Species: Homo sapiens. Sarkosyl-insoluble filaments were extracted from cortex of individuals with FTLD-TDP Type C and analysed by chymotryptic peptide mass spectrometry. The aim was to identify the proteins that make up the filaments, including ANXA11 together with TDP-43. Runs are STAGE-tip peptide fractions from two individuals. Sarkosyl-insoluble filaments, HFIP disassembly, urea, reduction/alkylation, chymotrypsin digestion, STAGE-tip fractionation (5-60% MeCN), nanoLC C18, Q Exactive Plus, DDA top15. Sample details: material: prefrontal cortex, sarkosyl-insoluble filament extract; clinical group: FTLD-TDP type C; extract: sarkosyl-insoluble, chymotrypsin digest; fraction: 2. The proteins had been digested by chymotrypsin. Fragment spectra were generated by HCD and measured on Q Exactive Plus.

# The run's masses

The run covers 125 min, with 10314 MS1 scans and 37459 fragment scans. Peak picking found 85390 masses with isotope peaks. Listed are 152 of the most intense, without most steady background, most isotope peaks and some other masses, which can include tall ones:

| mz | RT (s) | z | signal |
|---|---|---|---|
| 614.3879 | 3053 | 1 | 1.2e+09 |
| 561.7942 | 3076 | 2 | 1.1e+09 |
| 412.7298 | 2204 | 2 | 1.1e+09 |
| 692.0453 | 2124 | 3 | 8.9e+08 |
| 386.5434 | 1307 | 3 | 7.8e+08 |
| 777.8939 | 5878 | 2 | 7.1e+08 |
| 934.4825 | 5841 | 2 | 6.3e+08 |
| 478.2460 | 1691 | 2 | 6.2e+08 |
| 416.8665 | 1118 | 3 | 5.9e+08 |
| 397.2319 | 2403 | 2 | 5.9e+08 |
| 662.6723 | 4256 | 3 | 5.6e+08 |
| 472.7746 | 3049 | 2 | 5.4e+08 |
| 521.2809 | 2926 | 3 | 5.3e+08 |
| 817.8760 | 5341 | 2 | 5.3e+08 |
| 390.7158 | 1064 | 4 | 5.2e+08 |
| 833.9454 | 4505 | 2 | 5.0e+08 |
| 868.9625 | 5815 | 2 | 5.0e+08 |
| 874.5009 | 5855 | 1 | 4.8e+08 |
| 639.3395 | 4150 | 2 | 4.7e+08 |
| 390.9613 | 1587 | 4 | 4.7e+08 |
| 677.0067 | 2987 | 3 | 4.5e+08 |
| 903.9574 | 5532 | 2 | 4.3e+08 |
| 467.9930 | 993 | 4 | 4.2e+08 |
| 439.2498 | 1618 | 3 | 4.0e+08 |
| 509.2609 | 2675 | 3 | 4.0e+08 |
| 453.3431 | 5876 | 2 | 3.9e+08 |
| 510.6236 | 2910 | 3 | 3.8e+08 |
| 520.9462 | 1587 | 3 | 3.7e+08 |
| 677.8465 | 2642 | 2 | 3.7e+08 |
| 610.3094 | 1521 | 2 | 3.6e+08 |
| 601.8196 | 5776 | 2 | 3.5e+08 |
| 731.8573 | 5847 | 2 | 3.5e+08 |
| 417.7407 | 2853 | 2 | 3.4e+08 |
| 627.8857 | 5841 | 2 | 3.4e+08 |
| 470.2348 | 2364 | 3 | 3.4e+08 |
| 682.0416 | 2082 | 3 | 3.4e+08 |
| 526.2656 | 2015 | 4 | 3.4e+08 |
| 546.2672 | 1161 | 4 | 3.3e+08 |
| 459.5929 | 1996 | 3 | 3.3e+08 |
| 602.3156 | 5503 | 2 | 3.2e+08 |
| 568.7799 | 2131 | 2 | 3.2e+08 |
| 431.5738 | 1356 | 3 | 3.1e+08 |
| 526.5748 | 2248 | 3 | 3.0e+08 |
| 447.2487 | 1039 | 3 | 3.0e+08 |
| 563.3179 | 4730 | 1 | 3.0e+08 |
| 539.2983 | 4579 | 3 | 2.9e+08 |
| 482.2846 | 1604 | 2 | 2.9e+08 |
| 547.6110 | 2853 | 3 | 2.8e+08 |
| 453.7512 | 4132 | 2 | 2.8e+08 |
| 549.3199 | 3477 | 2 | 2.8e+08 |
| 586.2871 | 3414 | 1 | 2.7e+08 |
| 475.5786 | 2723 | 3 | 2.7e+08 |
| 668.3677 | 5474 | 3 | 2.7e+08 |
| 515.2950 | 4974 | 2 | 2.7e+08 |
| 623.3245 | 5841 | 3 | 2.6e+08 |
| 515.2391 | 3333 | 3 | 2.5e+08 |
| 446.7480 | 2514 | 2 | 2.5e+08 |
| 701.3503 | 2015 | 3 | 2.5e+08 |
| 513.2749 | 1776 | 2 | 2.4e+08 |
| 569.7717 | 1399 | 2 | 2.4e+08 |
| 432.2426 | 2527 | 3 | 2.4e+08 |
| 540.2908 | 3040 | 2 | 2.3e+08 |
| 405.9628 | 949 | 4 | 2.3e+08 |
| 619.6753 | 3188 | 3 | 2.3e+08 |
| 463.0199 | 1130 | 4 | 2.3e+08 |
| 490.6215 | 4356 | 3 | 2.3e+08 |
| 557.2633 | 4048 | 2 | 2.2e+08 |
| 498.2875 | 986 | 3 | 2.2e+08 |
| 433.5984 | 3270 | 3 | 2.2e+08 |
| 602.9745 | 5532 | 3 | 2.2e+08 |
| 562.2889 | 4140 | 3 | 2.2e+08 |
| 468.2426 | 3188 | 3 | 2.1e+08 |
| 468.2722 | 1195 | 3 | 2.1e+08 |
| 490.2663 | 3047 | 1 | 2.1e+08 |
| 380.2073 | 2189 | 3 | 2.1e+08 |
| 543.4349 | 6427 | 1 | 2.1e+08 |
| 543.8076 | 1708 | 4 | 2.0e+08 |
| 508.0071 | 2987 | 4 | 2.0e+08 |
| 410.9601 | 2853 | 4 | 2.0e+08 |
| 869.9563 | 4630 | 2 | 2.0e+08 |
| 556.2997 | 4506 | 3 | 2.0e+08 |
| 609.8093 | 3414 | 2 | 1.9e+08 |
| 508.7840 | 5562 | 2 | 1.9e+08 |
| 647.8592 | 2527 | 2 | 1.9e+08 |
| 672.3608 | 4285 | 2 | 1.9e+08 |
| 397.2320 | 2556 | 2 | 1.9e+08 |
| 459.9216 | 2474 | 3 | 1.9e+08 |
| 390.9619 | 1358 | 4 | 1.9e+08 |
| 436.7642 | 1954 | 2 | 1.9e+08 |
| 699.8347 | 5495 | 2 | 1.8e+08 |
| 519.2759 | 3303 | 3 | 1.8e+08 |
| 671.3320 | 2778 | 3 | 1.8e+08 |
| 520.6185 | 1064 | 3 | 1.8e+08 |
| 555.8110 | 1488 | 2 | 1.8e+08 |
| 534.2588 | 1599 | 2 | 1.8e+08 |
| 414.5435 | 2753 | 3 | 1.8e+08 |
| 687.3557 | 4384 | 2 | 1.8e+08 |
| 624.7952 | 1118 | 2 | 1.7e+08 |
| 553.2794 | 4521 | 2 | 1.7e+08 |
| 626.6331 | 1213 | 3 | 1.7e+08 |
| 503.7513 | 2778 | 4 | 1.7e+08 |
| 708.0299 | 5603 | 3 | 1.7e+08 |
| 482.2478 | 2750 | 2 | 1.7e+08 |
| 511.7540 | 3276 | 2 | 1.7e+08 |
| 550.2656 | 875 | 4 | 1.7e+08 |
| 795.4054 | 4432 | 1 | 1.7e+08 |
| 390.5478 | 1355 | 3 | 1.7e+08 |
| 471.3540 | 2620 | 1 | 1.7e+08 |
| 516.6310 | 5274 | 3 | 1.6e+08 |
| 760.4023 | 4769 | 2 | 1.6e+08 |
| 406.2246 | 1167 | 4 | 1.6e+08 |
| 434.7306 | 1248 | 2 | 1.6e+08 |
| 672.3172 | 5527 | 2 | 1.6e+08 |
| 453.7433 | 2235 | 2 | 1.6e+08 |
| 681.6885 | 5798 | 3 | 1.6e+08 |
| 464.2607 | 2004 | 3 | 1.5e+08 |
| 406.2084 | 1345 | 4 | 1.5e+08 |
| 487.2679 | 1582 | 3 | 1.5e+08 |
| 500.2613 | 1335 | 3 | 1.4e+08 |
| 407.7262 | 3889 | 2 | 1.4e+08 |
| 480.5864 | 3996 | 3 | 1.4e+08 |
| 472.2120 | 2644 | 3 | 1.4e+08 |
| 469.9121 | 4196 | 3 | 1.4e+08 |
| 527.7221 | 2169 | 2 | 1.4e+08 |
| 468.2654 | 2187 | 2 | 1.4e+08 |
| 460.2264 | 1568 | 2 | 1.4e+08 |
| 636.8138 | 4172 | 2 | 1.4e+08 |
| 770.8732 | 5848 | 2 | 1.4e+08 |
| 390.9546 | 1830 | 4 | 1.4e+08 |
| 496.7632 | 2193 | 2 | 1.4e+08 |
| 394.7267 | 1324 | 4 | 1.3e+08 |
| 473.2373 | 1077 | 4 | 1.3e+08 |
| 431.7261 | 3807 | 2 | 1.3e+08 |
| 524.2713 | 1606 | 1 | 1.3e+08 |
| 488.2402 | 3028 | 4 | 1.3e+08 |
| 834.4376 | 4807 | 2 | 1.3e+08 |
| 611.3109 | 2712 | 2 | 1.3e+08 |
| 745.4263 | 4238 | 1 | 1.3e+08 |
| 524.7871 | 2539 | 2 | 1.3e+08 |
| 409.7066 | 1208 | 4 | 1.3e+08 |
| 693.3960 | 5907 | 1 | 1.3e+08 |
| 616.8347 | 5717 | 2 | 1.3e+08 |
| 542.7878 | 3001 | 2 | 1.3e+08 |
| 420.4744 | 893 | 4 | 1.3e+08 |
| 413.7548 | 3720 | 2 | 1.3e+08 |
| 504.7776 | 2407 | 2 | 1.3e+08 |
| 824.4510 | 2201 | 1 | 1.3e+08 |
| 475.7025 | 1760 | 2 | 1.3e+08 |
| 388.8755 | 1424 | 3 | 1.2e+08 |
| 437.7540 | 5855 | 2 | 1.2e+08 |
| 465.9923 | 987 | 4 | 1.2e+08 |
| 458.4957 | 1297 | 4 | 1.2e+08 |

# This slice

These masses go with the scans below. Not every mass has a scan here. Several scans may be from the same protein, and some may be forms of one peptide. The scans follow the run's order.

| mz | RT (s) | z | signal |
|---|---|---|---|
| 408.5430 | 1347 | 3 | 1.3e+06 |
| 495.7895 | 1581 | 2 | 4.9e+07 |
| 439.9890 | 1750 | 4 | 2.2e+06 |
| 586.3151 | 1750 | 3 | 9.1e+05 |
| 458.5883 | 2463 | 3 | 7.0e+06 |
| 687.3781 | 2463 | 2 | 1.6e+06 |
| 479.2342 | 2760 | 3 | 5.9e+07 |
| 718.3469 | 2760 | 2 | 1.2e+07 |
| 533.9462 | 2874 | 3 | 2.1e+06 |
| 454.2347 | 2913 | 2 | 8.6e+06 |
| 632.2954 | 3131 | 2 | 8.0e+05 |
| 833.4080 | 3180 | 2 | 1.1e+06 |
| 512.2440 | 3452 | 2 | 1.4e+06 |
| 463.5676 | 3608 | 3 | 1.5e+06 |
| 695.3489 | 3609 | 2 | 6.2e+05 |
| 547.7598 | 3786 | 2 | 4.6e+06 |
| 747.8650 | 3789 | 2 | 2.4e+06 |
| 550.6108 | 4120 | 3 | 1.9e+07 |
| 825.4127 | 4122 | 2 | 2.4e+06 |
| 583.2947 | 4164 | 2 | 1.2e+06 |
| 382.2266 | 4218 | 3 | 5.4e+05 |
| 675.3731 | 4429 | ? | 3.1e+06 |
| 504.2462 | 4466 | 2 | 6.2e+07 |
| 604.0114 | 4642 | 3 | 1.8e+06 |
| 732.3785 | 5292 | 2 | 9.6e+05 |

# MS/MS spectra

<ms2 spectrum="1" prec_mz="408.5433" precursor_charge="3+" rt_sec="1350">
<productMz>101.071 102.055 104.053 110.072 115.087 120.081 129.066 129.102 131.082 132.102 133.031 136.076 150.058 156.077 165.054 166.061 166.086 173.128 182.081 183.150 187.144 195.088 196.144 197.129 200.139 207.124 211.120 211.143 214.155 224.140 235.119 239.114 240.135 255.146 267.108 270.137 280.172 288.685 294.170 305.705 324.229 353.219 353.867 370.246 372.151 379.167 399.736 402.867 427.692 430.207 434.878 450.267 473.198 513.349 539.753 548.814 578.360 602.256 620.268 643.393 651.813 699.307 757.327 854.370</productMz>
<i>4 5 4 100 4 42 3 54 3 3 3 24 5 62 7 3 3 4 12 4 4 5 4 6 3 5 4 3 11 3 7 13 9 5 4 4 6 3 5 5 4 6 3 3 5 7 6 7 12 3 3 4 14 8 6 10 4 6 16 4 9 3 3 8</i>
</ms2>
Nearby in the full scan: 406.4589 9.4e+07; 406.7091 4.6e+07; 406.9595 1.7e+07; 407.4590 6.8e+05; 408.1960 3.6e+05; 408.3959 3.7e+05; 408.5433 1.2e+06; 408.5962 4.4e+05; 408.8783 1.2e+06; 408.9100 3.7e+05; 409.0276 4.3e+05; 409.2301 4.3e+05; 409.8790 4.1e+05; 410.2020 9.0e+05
Peak annotations: y1 +H at 156.077, y3 +SE at 372.151, y4 +T at 473.198, y5 +F at 620.268, y6 +H at 757.327, y6++ at 379.167, y7++ +P at 427.692, b3 +KQL at 370.246, y2-H2O at 267.108, y5-H2O at 602.256, y9-NH3++ at 539.753, b2-NH3 at 240.135, b2-H2O++ at 120.081, b3-NH3 at 353.219, b4-NH3 at 450.267, b5-NH3++ at 294.170, parent-NH3+++ at 402.867, int. LP-CO at 183.150, int. PH-CO at 207.124, int. LP at 211.143, int. PH at 235.119, int. PHFTSE at 699.307, Imm-Q at 101.071, Imm-E at 102.055, Imm-H at 110.072
Suggested sequence: KQLPHFTSEH [secure, 99%]
Protein: U5 small nuclear ribonucleoprotein 200 kDa helicase (SNRNP200, O75643)

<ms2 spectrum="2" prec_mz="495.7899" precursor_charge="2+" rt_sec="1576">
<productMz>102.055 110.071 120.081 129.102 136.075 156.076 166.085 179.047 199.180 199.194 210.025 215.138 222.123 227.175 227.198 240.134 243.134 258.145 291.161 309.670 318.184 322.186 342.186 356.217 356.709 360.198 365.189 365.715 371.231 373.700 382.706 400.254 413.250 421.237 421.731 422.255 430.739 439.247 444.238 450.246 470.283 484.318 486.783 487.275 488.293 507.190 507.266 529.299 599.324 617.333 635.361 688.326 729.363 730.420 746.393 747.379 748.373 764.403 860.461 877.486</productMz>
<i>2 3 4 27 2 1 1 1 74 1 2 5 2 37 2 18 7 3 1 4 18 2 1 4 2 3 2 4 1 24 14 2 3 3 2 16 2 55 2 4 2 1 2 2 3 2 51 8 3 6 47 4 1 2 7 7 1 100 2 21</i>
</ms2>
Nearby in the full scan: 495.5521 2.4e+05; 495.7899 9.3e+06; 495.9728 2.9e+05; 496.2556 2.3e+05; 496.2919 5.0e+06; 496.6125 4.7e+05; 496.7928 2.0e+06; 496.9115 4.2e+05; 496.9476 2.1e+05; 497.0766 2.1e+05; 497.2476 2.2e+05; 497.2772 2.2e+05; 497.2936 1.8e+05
Peak annotations: y1 +F at 166.085, y2 +R at 322.186, y3 +Q at 450.246, y4 +G at 507.266, y5 +K at 635.361, y5++ at 318.184, y6 +E at 764.403, y6++ at 382.706, y7 +L at 877.486, y7++ at 439.247, b2 +IL at 227.175, b3 +E at 356.217, b7++ at 413.250, y5-NH3++ at 309.670, y6-H2O at 746.393, y6-NH3 at 747.379, y6-H2O++ at 373.700, y7-NH3 at 860.461, a2 at 199.180, parent-H2O++ at 486.783, parent-NH3++ at 487.275, int. LE-CO at 215.138, int. EK-H2O at 240.134, int. LE at 243.134, int. EK at 258.145, int. GQR at 342.186, int. LEK at 371.231, int. KGQR at 470.283, Imm-E at 102.055, Imm-F at 120.081
Suggested sequence: ILEKGQRF [secure, 99%]
Protein: Elongation factor Tu, mitochondrial (TUFM, P49411)

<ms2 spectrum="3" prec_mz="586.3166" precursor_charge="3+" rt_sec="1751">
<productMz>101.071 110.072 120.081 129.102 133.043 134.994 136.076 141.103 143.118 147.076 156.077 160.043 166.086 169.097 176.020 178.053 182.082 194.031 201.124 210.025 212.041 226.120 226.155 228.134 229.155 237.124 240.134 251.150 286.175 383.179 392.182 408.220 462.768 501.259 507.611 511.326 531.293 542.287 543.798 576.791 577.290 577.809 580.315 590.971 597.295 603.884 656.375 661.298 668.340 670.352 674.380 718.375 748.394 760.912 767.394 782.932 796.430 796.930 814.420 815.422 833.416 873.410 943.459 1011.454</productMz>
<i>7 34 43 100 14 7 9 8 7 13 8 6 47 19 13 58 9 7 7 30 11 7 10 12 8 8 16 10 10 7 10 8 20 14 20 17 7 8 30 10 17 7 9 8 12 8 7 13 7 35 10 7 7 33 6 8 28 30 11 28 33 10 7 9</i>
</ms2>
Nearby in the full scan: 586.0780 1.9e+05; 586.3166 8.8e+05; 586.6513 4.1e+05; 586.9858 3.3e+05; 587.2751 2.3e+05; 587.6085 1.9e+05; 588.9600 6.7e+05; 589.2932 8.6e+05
Peak annotations: y1 +F at 166.086, y2 +A at 237.124, y7 at 833.416, y9++ +LH at 542.287, b6 at 674.380, b8++ +LH at 462.768, b13++ at 760.912, b14++ +A at 796.430, y13-H2O++ at 782.932, b6-H2O at 656.375, a2 at 147.076, parent-H2O+++ at 580.315, int. PRDID at 597.295, int. PRDIDA at 668.340, Imm-H at 110.072, Imm-F at 120.081, b14++ 13C at 796.930
Suggested sequence: SSKKKDLHPRDIDAF [probable, 90%]
Protein: U5 small nuclear ribonucleoprotein 200 kDa helicase (SNRNP200, O75643)

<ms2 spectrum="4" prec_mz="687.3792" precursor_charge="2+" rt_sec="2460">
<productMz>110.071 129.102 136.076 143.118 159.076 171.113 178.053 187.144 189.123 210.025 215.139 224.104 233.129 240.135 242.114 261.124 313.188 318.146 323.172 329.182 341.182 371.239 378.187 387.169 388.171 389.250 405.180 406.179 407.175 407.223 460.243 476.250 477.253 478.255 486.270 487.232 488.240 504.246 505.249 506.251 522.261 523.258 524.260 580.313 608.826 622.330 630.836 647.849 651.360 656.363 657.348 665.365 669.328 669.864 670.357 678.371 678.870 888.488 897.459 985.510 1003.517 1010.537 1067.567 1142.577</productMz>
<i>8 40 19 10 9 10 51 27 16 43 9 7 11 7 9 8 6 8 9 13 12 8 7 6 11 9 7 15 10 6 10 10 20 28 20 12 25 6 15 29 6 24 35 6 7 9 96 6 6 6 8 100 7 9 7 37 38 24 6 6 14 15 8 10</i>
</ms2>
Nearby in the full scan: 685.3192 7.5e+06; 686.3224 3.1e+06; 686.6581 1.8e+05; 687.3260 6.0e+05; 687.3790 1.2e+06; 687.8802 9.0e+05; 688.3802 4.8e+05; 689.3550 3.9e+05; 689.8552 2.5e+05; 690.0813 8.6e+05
Peak annotations: y2 +GL at 189.123, y9 at 888.488, y10 +D at 1003.517, y11++ +R at 580.313, b2 +TL at 215.139, b3 +R at 371.239, b4 +D at 486.270, b7++ +GNR at 407.223, y2-H2O at 171.113, y4-H2O at 329.182, y10-H2O at 985.510, b8-NH3 at 897.459, b9-NH3 at 1010.537, b10-NH3 at 1067.567, a2 at 187.144, parent-H2O++ at 678.371, parent-NH3++ at 678.870
Suggested sequence: TLRDGNRTIGTGL [probable, 90%]
Protein: Elongation factor Tu, mitochondrial (TUFM, P49411)

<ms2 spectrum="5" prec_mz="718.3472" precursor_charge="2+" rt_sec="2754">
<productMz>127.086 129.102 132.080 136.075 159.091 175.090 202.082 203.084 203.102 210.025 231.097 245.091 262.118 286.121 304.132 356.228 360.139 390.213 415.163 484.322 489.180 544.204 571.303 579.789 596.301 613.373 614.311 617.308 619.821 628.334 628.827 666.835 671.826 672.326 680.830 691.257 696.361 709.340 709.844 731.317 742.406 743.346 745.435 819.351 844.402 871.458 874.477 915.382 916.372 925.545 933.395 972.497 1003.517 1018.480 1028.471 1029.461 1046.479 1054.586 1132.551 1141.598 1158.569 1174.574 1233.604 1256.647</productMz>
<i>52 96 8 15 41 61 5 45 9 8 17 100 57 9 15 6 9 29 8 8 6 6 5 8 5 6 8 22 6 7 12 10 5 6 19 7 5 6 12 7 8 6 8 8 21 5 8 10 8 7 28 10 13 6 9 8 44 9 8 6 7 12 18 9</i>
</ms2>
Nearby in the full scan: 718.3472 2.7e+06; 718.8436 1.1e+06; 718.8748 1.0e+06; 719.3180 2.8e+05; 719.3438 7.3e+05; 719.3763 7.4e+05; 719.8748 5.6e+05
Peak annotations: y2 +WG at 262.118, y3 +K at 390.213, y6 +KNI at 745.435, y7 +E at 874.477, y8 +E at 1003.517, y9 +E at 1132.551, y10 +T at 1233.604, y10++ at 617.308, b2 +AM at 203.084, b3 +T at 304.132, b6 +EEE at 691.257, b7 +K at 819.351, b8 +N at 933.395, b9 +I at 1046.479, b10 +K at 1174.574, b11++ +W at 680.830, b3-H2O at 286.121, b4-H2O at 415.163, b5-H2O at 544.204, b8-H2O at 915.382, b8-NH3 at 916.372, b9-H2O at 1028.471, b9-NH3 at 1029.461, b11-H2O++ at 671.826, a2 at 175.090, a9 at 1018.480, parent-H2O++ at 709.340, int. TE-CO at 203.102, int. TE at 231.097, int. KNI at 356.228, int. TEE at 360.139, int. KNIK at 484.322, int. TEEE at 489.180, Imm-W at 159.091, b11-H2O++ 13C at 672.326
Suggested sequence: AMTEEEKNIKWG [secure, 99%]
Protein: Elongation factor Tu, mitochondrial (TUFM, P49411)

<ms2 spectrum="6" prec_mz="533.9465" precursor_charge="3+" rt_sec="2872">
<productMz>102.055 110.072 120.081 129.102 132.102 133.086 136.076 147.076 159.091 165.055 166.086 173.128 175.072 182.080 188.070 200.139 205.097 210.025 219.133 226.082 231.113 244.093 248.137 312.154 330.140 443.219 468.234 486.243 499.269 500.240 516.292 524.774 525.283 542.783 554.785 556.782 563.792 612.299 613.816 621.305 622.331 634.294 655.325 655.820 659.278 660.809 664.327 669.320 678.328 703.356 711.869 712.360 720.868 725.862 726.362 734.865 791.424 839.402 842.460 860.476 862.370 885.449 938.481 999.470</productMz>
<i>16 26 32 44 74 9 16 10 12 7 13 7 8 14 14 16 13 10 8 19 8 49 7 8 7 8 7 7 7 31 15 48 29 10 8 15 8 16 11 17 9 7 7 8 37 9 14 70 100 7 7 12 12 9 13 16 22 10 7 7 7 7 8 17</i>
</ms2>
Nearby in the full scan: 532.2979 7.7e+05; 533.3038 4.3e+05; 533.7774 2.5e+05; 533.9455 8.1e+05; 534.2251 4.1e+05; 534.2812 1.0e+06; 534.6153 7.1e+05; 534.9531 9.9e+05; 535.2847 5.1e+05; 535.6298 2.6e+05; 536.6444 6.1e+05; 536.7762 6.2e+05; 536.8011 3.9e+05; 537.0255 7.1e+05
Peak annotations: y1 +L at 132.102, y10++ at 622.331, b2 +EN at 244.093, b7 at 860.476, b8++ +H at 499.269, b9++ +E at 563.792, b10++ +D at 621.305, b11++ +N at 678.328, b12++ +L at 734.865, y10-NH3++ at 613.816, b2-H2O at 226.082, b7-H2O at 842.460, b9-H2O++ at 554.785, b10-H2O++ at 612.299, b11-H2O++ at 669.320, b12-H2O++ at 725.862, b12-NH3++ at 726.362, a1 at 102.055, Imm-H at 110.072
Suggested sequence: ENIPIRHHEDNLL [secure, 99%]
Protein: U5 small nuclear ribonucleoprotein 200 kDa helicase (SNRNP200, O75643)

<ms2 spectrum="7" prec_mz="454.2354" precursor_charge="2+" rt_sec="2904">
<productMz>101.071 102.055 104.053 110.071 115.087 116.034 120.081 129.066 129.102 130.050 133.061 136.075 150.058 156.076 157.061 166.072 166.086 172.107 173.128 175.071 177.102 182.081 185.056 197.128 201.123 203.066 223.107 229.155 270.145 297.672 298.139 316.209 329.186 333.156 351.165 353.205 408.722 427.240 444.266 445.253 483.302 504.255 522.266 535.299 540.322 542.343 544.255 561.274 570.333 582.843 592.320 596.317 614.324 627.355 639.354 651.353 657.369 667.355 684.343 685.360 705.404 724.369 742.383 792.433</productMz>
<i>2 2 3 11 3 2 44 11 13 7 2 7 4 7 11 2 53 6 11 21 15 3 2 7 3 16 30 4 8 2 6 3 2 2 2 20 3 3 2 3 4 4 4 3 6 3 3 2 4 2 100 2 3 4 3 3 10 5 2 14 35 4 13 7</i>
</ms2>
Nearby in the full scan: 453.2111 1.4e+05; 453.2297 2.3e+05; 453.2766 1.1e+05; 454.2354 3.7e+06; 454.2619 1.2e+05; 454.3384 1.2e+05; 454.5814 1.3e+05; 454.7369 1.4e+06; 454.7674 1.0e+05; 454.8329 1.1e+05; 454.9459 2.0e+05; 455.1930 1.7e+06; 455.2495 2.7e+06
Peak annotations: y1 +F at 166.086, y2 +G at 223.107, b6 at 614.324, b7 +A at 685.360, b8 +G at 742.383, b3-NH3 at 298.139, b6-H2O at 596.317, b7-H2O at 667.355, b8-H2O at 724.369, a7 at 657.369, Imm-E at 102.055, Imm-F at 120.081
Suggested sequence: KGEKGNAGF [uncertain, 50%]; alternatively anything else [uncertain, 50%]

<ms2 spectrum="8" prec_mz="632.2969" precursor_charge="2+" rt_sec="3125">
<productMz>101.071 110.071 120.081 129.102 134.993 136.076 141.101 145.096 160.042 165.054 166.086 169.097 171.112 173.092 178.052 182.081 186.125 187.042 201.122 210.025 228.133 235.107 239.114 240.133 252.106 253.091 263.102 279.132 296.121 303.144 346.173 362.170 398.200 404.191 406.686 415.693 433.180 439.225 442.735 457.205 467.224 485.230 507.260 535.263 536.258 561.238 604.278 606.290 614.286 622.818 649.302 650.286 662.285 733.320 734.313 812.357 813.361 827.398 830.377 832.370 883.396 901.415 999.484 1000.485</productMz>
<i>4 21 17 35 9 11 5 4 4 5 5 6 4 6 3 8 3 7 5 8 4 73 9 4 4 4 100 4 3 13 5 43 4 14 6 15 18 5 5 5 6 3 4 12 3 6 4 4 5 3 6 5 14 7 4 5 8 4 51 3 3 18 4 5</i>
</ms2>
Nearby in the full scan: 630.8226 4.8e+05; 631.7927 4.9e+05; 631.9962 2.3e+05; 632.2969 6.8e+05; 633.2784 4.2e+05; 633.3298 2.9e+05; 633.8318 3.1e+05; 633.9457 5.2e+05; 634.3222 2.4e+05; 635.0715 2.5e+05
Peak annotations: y1 +Y at 182.081, y2 +N at 296.121, y3 +H at 433.180, y5 +GA at 561.238, y6 +T at 662.285, y7 +A at 733.320, y8 +P at 830.377, y8++ at 415.693, y9 +A at 901.415, y10 +V at 1000.485, b2 +DF at 263.102, b3 +V at 362.170, y8-H2O at 812.357, y8-NH3 at 813.361, y8-H2O++ at 406.686, y9-H2O at 883.396, a2 at 235.107, int. AP-CO at 141.101, int. AT-CO at 145.096, int. AP at 169.097, int. VA at 171.112, int. AT at 173.092, int. APA at 240.133, int. HN at 252.106, int. PATGA at 398.200, int. PATGAH at 535.263, Imm-H at 110.071, Imm-F at 120.081, Imm-Y at 136.076
Suggested sequence: DFVAPATGAHNY as its M+1 isotope [secure, 99%]
Protein: U5 small nuclear ribonucleoprotein 200 kDa helicase (SNRNP200, O75643)

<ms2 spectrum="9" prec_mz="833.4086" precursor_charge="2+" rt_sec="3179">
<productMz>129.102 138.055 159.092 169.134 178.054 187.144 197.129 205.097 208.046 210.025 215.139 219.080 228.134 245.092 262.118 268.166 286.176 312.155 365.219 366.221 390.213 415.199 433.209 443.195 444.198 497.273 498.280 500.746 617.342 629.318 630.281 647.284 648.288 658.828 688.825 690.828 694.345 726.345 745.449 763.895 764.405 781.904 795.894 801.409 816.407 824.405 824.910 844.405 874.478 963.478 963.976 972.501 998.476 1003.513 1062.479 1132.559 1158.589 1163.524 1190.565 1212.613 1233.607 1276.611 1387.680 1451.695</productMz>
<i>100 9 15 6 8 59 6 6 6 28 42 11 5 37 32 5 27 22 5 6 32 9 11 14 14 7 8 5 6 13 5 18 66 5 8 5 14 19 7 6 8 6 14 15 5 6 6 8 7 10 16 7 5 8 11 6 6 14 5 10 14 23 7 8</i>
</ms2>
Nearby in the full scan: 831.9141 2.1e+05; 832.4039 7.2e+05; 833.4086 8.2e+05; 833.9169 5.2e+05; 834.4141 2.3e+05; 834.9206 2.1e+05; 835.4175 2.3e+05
Relative to scan 5, this peptide measures about 230.12 Da heavier. The peaks in common include that scan's y2, y3, y7, y8, y9 and y10. Moved by the same mass, divided by the ion's charge: that scan's b2 to 433.209 (b4 here), b8 to 1163.524 (b10 here), b9 to 1276.611 (b11 here), b11++ to 795.894 (b13++ here).
Peak annotations: y2 +WG at 262.118, y3 +K at 390.213, y5 +NI at 617.342, y7 +EK at 874.478, y8 +E at 1003.513, y9 +E at 1132.559, y10 +T at 1233.607, y11++ +M(+15.99) at 690.828, y12 +A at 1451.695, y12++ at 726.345, b2 +TL at 215.139, b3 +A at 286.176, b4 +M(+15.99) at 433.209, b10 at 1163.524, b11 +I at 1276.611, b13++ +KW at 795.894, y11-CH4SO++ at 658.828, b2-H2O at 197.129, b3-H2O at 268.166, b4-H2O at 415.199, b11-CH4SO at 1212.613, b12-NH3 at 1387.680, b12-NH3++ at 694.345, a2 at 187.144, parent-CH4SO++ at 801.409, parent-H2O++ at 824.405, parent-NH3++ at 824.910, int. AM(+15.99) at 219.080, int. NI at 228.134, Imm-W at 159.092
Suggested sequence: TLAM(+15.99)TEEEKNIKWG [secure, 99%]
Protein: Elongation factor Tu, mitochondrial (TUFM, P49411)

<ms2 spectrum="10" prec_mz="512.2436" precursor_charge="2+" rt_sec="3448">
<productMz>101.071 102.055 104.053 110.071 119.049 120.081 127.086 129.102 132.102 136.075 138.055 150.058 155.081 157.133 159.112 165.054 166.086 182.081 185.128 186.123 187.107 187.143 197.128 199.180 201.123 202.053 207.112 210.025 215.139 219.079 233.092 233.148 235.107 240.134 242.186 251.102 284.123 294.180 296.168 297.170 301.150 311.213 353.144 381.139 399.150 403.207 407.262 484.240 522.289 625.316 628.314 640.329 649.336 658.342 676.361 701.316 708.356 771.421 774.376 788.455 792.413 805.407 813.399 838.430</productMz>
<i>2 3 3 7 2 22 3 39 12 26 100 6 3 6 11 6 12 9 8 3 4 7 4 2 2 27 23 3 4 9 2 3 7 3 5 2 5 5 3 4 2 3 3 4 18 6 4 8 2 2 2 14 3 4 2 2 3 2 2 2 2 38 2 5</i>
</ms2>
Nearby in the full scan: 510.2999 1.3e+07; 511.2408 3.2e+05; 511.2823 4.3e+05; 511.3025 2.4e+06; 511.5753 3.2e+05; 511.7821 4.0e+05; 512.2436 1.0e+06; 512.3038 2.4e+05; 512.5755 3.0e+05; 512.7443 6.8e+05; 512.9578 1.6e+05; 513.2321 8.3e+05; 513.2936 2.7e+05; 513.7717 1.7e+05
Peak annotations: y1 +F at 166.086, y2 +K at 294.180, y3 +L at 407.262, y4 +D at 522.289, y6 +GE at 708.356, y7 +P at 805.407, y7++ at 403.207, b2 +AM(+15.99) at 219.079, b2-CH4SO at 155.081, Imm-E at 102.055, Imm-M at 104.053, Imm-F at 120.081
Suggested sequence: AM(+15.99)PGEDLKF [secure, 99%]
Protein: Elongation factor Tu, mitochondrial (TUFM, P49411)

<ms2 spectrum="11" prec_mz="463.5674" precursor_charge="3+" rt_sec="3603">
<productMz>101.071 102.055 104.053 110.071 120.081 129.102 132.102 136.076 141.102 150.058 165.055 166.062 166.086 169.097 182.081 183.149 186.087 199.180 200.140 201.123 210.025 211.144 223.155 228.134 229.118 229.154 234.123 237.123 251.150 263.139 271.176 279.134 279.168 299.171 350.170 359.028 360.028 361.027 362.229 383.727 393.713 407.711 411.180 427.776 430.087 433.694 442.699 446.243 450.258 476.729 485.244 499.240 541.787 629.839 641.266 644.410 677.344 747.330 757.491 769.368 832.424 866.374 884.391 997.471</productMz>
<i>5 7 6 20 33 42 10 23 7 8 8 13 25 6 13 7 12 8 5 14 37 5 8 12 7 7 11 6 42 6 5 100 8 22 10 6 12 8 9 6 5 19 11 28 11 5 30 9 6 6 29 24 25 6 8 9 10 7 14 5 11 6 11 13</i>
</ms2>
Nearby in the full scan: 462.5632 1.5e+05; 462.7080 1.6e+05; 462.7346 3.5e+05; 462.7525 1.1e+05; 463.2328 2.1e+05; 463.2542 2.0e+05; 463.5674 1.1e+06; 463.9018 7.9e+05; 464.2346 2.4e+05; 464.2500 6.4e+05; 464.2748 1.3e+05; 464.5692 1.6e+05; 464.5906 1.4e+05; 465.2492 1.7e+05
Peak annotations: y1 +Y at 182.081, y2 +P at 279.134, b2 +LH at 251.150, b3 +C(+57.02) at 411.180, b5 +TE at 641.266, b6 +K at 769.368, b7 +D at 884.391, b7++ at 442.699, b8 +L at 997.471, b8++ at 499.240, b7-H2O at 866.374, b7-H2O++ at 433.694, a2 at 223.155, Imm-E at 102.055, Imm-H at 110.071, Imm-Y at 136.076
Suggested sequence: LHC(+57.02)TEKDLIPY [secure, 99%]
Protein: U5 small nuclear ribonucleoprotein 200 kDa helicase (SNRNP200, O75643)

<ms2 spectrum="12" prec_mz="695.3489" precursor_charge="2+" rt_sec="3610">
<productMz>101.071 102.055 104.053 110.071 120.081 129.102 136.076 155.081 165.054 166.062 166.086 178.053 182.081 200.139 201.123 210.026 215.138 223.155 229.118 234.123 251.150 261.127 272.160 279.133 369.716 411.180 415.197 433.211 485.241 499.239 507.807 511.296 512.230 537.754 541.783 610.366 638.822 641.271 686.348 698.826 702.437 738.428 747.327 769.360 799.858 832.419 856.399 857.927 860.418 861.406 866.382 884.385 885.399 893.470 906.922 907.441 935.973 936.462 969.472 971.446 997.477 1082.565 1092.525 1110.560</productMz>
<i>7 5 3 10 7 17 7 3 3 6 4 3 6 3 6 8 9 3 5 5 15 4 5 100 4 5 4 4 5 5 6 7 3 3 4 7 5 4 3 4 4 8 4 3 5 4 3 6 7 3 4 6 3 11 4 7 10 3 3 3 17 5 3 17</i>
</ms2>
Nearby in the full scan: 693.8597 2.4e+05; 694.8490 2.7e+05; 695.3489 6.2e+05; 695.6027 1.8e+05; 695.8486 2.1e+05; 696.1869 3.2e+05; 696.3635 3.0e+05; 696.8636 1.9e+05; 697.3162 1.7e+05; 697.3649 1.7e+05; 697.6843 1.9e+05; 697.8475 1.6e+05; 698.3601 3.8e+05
Peak annotations: y1 +Y at 182.081, y2 +P at 279.133, b2 +LH at 251.150, b3 +C(+57.02) at 411.180, b4 +T at 512.230, b5 +E at 641.271, b6 +K at 769.360, b7 +D at 884.385, b8 +L at 997.477, b8++ at 499.239, b9 +I at 1110.560, b7-H2O at 866.382, a2 at 223.155, a7 at 856.399, a9 at 1082.565, int. DL-CO at 201.123, int. DL at 229.118, Imm-E at 102.055, Imm-H at 110.071, Imm-Y at 136.076
Suggested sequence: LHC(+57.02)TEKDLIPY as its M+1 isotope [secure, 99%]
Protein: U5 small nuclear ribonucleoprotein 200 kDa helicase (SNRNP200, O75643)

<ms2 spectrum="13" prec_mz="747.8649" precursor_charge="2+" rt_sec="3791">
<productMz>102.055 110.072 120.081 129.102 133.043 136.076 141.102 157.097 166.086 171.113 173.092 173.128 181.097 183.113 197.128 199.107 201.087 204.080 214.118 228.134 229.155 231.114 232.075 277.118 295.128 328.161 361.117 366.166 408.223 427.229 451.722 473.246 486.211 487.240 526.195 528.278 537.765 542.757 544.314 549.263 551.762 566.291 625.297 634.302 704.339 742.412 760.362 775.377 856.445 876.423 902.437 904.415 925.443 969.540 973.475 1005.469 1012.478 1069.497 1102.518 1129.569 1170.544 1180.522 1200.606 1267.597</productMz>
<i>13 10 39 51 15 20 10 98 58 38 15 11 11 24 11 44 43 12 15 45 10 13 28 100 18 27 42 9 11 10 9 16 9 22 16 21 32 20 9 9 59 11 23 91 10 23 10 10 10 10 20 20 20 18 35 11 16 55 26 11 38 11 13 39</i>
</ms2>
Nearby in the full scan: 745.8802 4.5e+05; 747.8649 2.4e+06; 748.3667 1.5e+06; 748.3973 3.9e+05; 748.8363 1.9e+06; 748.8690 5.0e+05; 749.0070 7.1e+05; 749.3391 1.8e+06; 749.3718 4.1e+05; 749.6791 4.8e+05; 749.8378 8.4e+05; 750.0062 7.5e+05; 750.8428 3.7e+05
Peak annotations: y1 +F at 166.086, y2 +E at 295.128, y3 +A at 366.166, y4 +C(+57.02) at 526.195, y8 at 925.443, y9 +S at 1012.478, y10 +G at 1069.497, y11 +T at 1170.544, y12 +P at 1267.597, y12++ at 634.302, b2 +VG at 157.097, b3 +A at 228.134, b10 at 856.445, b11 +I at 969.540, b12 +C(+57.02) at 1129.569, b13 +A at 1200.606, y2-H2O at 277.118, y12-H2O++ at 625.297, b5-H2O at 408.223, a2 at 129.102, int. PT-CO at 171.113, int. AE-CO at 173.092, int. PT-H2O at 181.097, int. PT at 199.107, int. AE at 201.087, int. C(+57.02)A-CO at 204.080, int. C(+57.02)A at 232.075, int. C(+57.02)AE at 361.117, int. PTGSGK at 528.278, Imm-E at 102.055, Imm-F at 120.081, Imm-C(cam) at 133.043
Suggested sequence: VGAPTGSGKTIC(+57.02)AEF [secure, 99%]
Protein: U5 small nuclear ribonucleoprotein 200 kDa helicase (SNRNP200, O75643)

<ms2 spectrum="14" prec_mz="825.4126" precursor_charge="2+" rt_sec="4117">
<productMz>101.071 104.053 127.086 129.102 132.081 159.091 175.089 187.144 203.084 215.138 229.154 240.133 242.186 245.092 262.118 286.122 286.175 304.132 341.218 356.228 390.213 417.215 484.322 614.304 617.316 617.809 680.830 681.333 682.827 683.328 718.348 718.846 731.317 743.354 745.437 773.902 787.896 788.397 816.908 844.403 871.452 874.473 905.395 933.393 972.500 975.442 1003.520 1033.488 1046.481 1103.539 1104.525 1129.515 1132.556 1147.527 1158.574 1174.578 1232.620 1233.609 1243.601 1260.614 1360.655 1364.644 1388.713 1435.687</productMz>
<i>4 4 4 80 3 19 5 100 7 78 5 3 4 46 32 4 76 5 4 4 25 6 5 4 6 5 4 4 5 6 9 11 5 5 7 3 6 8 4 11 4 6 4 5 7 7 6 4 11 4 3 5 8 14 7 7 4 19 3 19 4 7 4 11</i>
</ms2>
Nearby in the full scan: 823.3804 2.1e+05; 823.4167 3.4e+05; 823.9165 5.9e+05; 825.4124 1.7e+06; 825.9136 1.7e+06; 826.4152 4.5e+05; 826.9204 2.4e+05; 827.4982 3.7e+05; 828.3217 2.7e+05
Compared with scan 9, the neutral mass is about 15.99 Da lighter. The peaks in common include scan 9's b2, b3, y2, y3, y7, y8, y9 and y10. Shifted by that mass, divided by the ion's charge: scan 9's b4 to 417.215, b10 to 1147.527, b11 to 1260.614, b13++ to 787.896, y11++ to 682.827.
Peak annotations: y2 +WG at 262.118, y3 +K at 390.213, y6 +KNI at 745.437, y7 +E at 874.473, y8 +E at 1003.520, y9 +E at 1132.556, y10 +T at 1233.609, y10++ at 617.316, y11 +M at 1364.644, y11++ at 682.827, y12 +A at 1435.687, y12++ at 718.348, b2 +TL at 215.138, b3 +A at 286.175, b4 +M at 417.215, b8 at 905.395, b9 +K at 1033.488, b10 +N at 1147.527, b11 +I at 1260.614, b12 +K at 1388.713, b13++ +W at 787.896, b10-H2O at 1129.515, a2 at 187.144, a11 at 1232.620, parent-NH3++ at 816.908, int. AM-CO at 175.089, int. AM at 203.084, int. IK at 242.186, int. AMT-H2O at 286.122, int. AMT at 304.132, int. KNI at 356.228, int. KNIK at 484.322, Imm-M at 104.053, Imm-W at 159.091, y11++ 13C at 683.328, y12++ 13C at 718.846, b13++ 13C at 788.397
Suggested sequence: TLAMTEEEKNIKWG [secure, 99%]
Protein: Elongation factor Tu, mitochondrial (TUFM, P49411)

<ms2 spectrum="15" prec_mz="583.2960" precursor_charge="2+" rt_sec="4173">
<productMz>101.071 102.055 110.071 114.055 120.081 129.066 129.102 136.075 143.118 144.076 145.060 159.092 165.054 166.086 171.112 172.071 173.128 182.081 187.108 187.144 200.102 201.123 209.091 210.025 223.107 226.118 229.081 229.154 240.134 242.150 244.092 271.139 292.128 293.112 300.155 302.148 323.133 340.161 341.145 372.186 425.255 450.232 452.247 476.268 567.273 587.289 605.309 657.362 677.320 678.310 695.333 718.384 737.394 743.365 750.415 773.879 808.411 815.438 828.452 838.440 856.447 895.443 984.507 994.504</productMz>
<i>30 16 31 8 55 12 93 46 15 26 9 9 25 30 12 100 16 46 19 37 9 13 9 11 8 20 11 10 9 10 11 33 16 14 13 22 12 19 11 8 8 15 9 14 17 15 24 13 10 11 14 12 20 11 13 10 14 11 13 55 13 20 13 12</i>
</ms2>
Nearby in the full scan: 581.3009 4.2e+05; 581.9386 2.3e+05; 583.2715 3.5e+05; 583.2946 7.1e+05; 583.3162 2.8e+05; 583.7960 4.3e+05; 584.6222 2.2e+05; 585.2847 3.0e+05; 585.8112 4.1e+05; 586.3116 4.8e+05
Peak annotations: y1 +Y at 182.081, y6 at 737.394, y7 +T at 838.440, b1 +(+42.01)-A at 114.055, b2 +D at 229.081, b7 at 743.365, b7++ at 372.186, b8 +L at 856.447, b9 +Q at 984.507, y2-H2O at 292.128, y2-NH3 at 293.112, a3 at 300.155, a8 at 828.452, Imm-Q at 101.071, Imm-Y at 136.075
Suggested sequence: (+42.01)-ADVTARSLQY [secure, 99%]
Protein: U5 small nuclear ribonucleoprotein 200 kDa helicase (SNRNP200, O75643)

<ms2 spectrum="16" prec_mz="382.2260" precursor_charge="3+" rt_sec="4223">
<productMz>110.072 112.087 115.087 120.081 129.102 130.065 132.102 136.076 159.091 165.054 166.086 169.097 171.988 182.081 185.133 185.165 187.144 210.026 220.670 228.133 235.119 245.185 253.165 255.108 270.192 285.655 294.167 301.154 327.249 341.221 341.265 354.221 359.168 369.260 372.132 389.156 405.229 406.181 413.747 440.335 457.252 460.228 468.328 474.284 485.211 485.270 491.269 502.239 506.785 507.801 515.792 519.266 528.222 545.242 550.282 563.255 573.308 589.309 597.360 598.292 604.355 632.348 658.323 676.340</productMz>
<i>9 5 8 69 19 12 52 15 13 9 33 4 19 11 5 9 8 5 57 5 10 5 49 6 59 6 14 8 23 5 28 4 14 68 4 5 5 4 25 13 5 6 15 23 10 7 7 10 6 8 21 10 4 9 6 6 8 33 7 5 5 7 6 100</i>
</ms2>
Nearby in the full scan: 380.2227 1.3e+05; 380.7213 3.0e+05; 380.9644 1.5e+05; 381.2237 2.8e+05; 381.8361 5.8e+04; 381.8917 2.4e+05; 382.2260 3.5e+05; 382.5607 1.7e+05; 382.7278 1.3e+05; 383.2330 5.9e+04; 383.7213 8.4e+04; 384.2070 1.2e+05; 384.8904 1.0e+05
Peak annotations: y1 +L at 132.102, y3 +RW at 474.284, y4 +D at 589.309, y5 +S at 676.340, y8++ +RVV at 515.792, b2 +IR at 270.192, b3 +V at 369.260, b3++ at 185.133, b4 +V at 468.328, b7++ +SDR at 413.747, b8++ +W at 506.785, y3-NH3 at 457.252, y5-H2O at 658.323, b2-NH3 at 253.165, a3 at 341.265, a4 at 440.335, int. SDR at 359.168, int. SDRW at 545.242, Imm-R-NH3 at 112.087, Imm-W at 159.091
Suggested sequence: IRVVSDRWL as its M+1 isotope [secure, 99%]
Protein: U5 small nuclear ribonucleoprotein 200 kDa helicase (SNRNP200, O75643)

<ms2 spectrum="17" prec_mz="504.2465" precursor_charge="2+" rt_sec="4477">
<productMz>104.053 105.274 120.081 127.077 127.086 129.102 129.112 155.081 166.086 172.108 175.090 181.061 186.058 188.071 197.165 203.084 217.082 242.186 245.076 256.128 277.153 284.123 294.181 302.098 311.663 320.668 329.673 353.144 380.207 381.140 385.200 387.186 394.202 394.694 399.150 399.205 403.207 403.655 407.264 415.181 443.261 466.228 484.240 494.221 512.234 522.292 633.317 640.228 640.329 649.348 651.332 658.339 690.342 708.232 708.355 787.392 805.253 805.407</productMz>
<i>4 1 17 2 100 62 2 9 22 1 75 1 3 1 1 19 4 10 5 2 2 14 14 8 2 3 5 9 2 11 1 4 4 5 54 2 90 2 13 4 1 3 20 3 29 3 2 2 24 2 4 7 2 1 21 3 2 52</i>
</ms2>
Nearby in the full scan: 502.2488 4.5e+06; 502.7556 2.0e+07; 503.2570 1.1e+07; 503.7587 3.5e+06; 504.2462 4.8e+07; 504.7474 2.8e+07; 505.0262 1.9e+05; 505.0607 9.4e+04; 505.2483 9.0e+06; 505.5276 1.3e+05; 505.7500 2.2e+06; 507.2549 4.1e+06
Relative to scan 10, the neutral mass is about 15.99 Da lighter. Shared peaks include that scan's y1, y2, y3, y4, y6, y7 and y7++. Shifted by that mass: scan 10's b2 to 203.084.
Peak annotations: y1 +F at 166.086, y2 +K at 294.181, y3 +L at 407.264, y4 +D at 522.292, y5 +E at 651.332, y6 +G at 708.355, y7 +P at 805.407, y7++ at 403.207, b2 +AM at 203.084, y2-NH3 at 277.153, y5-H2O at 633.317, y6-H2O at 690.342, y7-H2O at 787.392, y7-H2O++ at 394.202, y7-NH3++ at 394.694, a2 at 175.090, int. PG-CO at 127.086, int. PG at 155.081, int. ED-CO at 217.082, int. LK at 242.186, int. ED at 245.076, int. PGE at 284.123, int. GED at 302.098, int. PGED at 399.150, int. GEDL at 415.181, int. PGEDL at 512.234, int. PGEDLK at 640.329, Imm-M at 104.053, Imm-F at 120.081
Suggested sequence: AMPGEDLKF [secure, 99%]
Protein: Elongation factor Tu, mitochondrial (TUFM, P49411)

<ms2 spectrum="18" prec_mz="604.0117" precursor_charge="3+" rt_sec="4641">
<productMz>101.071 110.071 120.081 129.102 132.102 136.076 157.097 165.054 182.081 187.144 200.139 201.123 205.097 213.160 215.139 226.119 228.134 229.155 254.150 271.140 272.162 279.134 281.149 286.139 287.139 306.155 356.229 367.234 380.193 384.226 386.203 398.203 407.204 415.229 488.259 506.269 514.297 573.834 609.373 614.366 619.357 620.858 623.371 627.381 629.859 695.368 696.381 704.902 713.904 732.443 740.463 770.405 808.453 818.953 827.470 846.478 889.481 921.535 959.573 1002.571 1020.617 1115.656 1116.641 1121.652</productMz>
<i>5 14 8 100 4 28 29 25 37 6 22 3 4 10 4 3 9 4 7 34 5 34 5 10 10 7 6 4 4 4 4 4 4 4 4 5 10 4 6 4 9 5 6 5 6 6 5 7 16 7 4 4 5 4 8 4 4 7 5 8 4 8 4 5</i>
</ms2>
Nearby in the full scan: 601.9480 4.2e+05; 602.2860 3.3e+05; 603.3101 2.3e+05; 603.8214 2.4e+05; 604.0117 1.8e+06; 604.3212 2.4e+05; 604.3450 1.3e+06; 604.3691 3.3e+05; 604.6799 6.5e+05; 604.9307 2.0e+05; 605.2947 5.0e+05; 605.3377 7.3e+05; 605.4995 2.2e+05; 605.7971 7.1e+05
Peak annotations: y1 +Y at 182.081, y2 +V at 281.149, y6 at 695.368, y7 +I at 808.453, y8 +I at 921.535, y9 +V at 1020.617, y10 +T at 1121.652, y11++ +H at 629.859, y13++ +PA at 713.904, y15++ +NL at 827.470, b2 +GV at 157.097, b3 +N at 271.140, b4 +L at 384.226, b9 at 889.481, b10 +I at 1002.571, b11 +I at 1115.656, y11-H2O++ at 620.858, y13-H2O++ at 704.902, y15-NH3++ at 818.953, a2 at 129.102, a4 at 356.229, int. NL-CO at 200.139, int. TV at 201.123, int. VI at 213.160, int. NL at 228.134, int. PAH at 306.155, int. GTQV at 386.203, int. PAHT at 407.204, int. KGTQ at 415.229, int. PAHTV at 506.269, int. PAHTVI at 619.357, Imm-Q at 101.071, Imm-H at 110.071, Imm-Y at 136.076
Suggested sequence: GVNLPAHTVIIKGTQVY [secure, 99%]
Protein: U5 small nuclear ribonucleoprotein 200 kDa helicase (SNRNP200, O75643)

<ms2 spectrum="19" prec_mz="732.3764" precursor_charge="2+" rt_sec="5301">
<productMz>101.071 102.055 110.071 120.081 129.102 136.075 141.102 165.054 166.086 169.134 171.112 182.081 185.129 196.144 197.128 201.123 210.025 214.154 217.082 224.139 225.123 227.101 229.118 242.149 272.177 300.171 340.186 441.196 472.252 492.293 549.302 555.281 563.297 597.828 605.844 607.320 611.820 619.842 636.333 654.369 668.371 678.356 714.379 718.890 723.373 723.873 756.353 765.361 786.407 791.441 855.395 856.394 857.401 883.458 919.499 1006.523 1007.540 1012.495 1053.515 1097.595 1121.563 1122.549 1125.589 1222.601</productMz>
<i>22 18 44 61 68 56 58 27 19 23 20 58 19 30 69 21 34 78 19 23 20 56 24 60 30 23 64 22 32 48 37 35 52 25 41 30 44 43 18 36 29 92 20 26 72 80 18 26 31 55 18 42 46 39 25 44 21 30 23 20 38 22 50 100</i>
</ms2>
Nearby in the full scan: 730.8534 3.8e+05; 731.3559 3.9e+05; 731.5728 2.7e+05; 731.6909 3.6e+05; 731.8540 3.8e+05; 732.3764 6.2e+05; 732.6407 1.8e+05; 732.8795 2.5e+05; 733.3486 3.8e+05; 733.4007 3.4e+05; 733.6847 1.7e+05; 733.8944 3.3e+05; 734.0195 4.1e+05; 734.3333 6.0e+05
Peak annotations: y1 +F at 166.086, y4 +VAR at 492.293, y5 +D at 607.320, y6 +A at 678.356, y7 +I at 791.441, y8 +Q at 919.499, y9 +S at 1006.523, y10 +D at 1121.563, y11 +T at 1222.601, b2 +QL at 242.149, b2-H2O at 224.139, b2-NH3 at 225.123, b4-NH3 at 441.196, b10-H2O at 1053.515, a1 at 101.071, a2 at 214.154, parent-H2O++ at 723.373, Imm-F at 120.081, parent-H2O++ 13C at 723.873
Suggested sequence: QLTDSQIADVARF [secure, 99%]
Protein: U5 small nuclear ribonucleoprotein 200 kDa helicase (SNRNP200, O75643)

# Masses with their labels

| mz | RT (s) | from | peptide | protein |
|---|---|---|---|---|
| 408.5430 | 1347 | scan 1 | KQLPHFTSEH | SNRNP200 |
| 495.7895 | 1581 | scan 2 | ILEKGQRF | TUFM |
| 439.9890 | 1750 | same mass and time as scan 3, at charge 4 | SSKKKDLHPRDIDAF | SNRNP200 |
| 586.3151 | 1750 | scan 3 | SSKKKDLHPRDIDAF | SNRNP200 |
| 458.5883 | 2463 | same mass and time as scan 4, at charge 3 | TLRDGNRTIGTGL | TUFM |
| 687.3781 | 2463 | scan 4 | TLRDGNRTIGTGL | TUFM |
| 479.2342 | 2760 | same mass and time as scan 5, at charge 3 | AMTEEEKNIKWG | TUFM |
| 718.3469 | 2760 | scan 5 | AMTEEEKNIKWG | TUFM |
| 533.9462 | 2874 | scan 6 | ENIPIRHHEDNLL | SNRNP200 |
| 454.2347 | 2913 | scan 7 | KGEKGNAGF (only a guess) | - |
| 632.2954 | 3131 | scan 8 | DFVAPATGAHNY as its M+1 isotope | SNRNP200 |
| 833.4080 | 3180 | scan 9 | TLAM(+15.99)TEEEKNIKWG | TUFM |
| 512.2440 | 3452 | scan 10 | AM(+15.99)PGEDLKF | TUFM |
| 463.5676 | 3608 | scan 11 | LHC(+57.02)TEKDLIPY | SNRNP200 |
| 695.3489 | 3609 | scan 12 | LHC(+57.02)TEKDLIPY as its M+1 isotope | SNRNP200 |
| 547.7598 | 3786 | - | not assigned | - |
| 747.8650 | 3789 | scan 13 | VGAPTGSGKTIC(+57.02)AEF | SNRNP200 |
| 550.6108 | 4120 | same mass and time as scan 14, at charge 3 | TLAMTEEEKNIKWG | TUFM |
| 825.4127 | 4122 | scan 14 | TLAMTEEEKNIKWG | TUFM |
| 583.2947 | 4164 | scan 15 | (+42.01)-ADVTARSLQY | SNRNP200 |
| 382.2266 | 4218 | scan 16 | IRVVSDRWL as its M+1 isotope | SNRNP200 |
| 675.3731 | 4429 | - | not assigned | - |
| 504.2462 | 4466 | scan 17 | AMPGEDLKF | TUFM |
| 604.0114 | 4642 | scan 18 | GVNLPAHTVIIKGTQVY | SNRNP200 |
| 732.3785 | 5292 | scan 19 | QLTDSQIADVARF | SNRNP200 |

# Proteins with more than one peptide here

- Scans 1, 3, 6, 8, 11, 12, 13, 15, 16, 18 and 19: 10 peptides of U5 small nuclear ribonucleoprotein 200 kDa helicase (SNRNP200, O75643). These scans cover residues 2-11, 252-266, 818-834, 1268-1276, 1348-1362, 1590-1600, 1856-1868, 1961-1970, 1998-2010 and 2093-2104 of its 2136 residues.
- Scans 2, 4, 5, 9, 10, 14 and 17: 5 peptides of Elongation factor Tu, mitochondrial (TUFM, P49411). These scans cover residues 401-409, 418-438 and 442-455 of its 455 residues.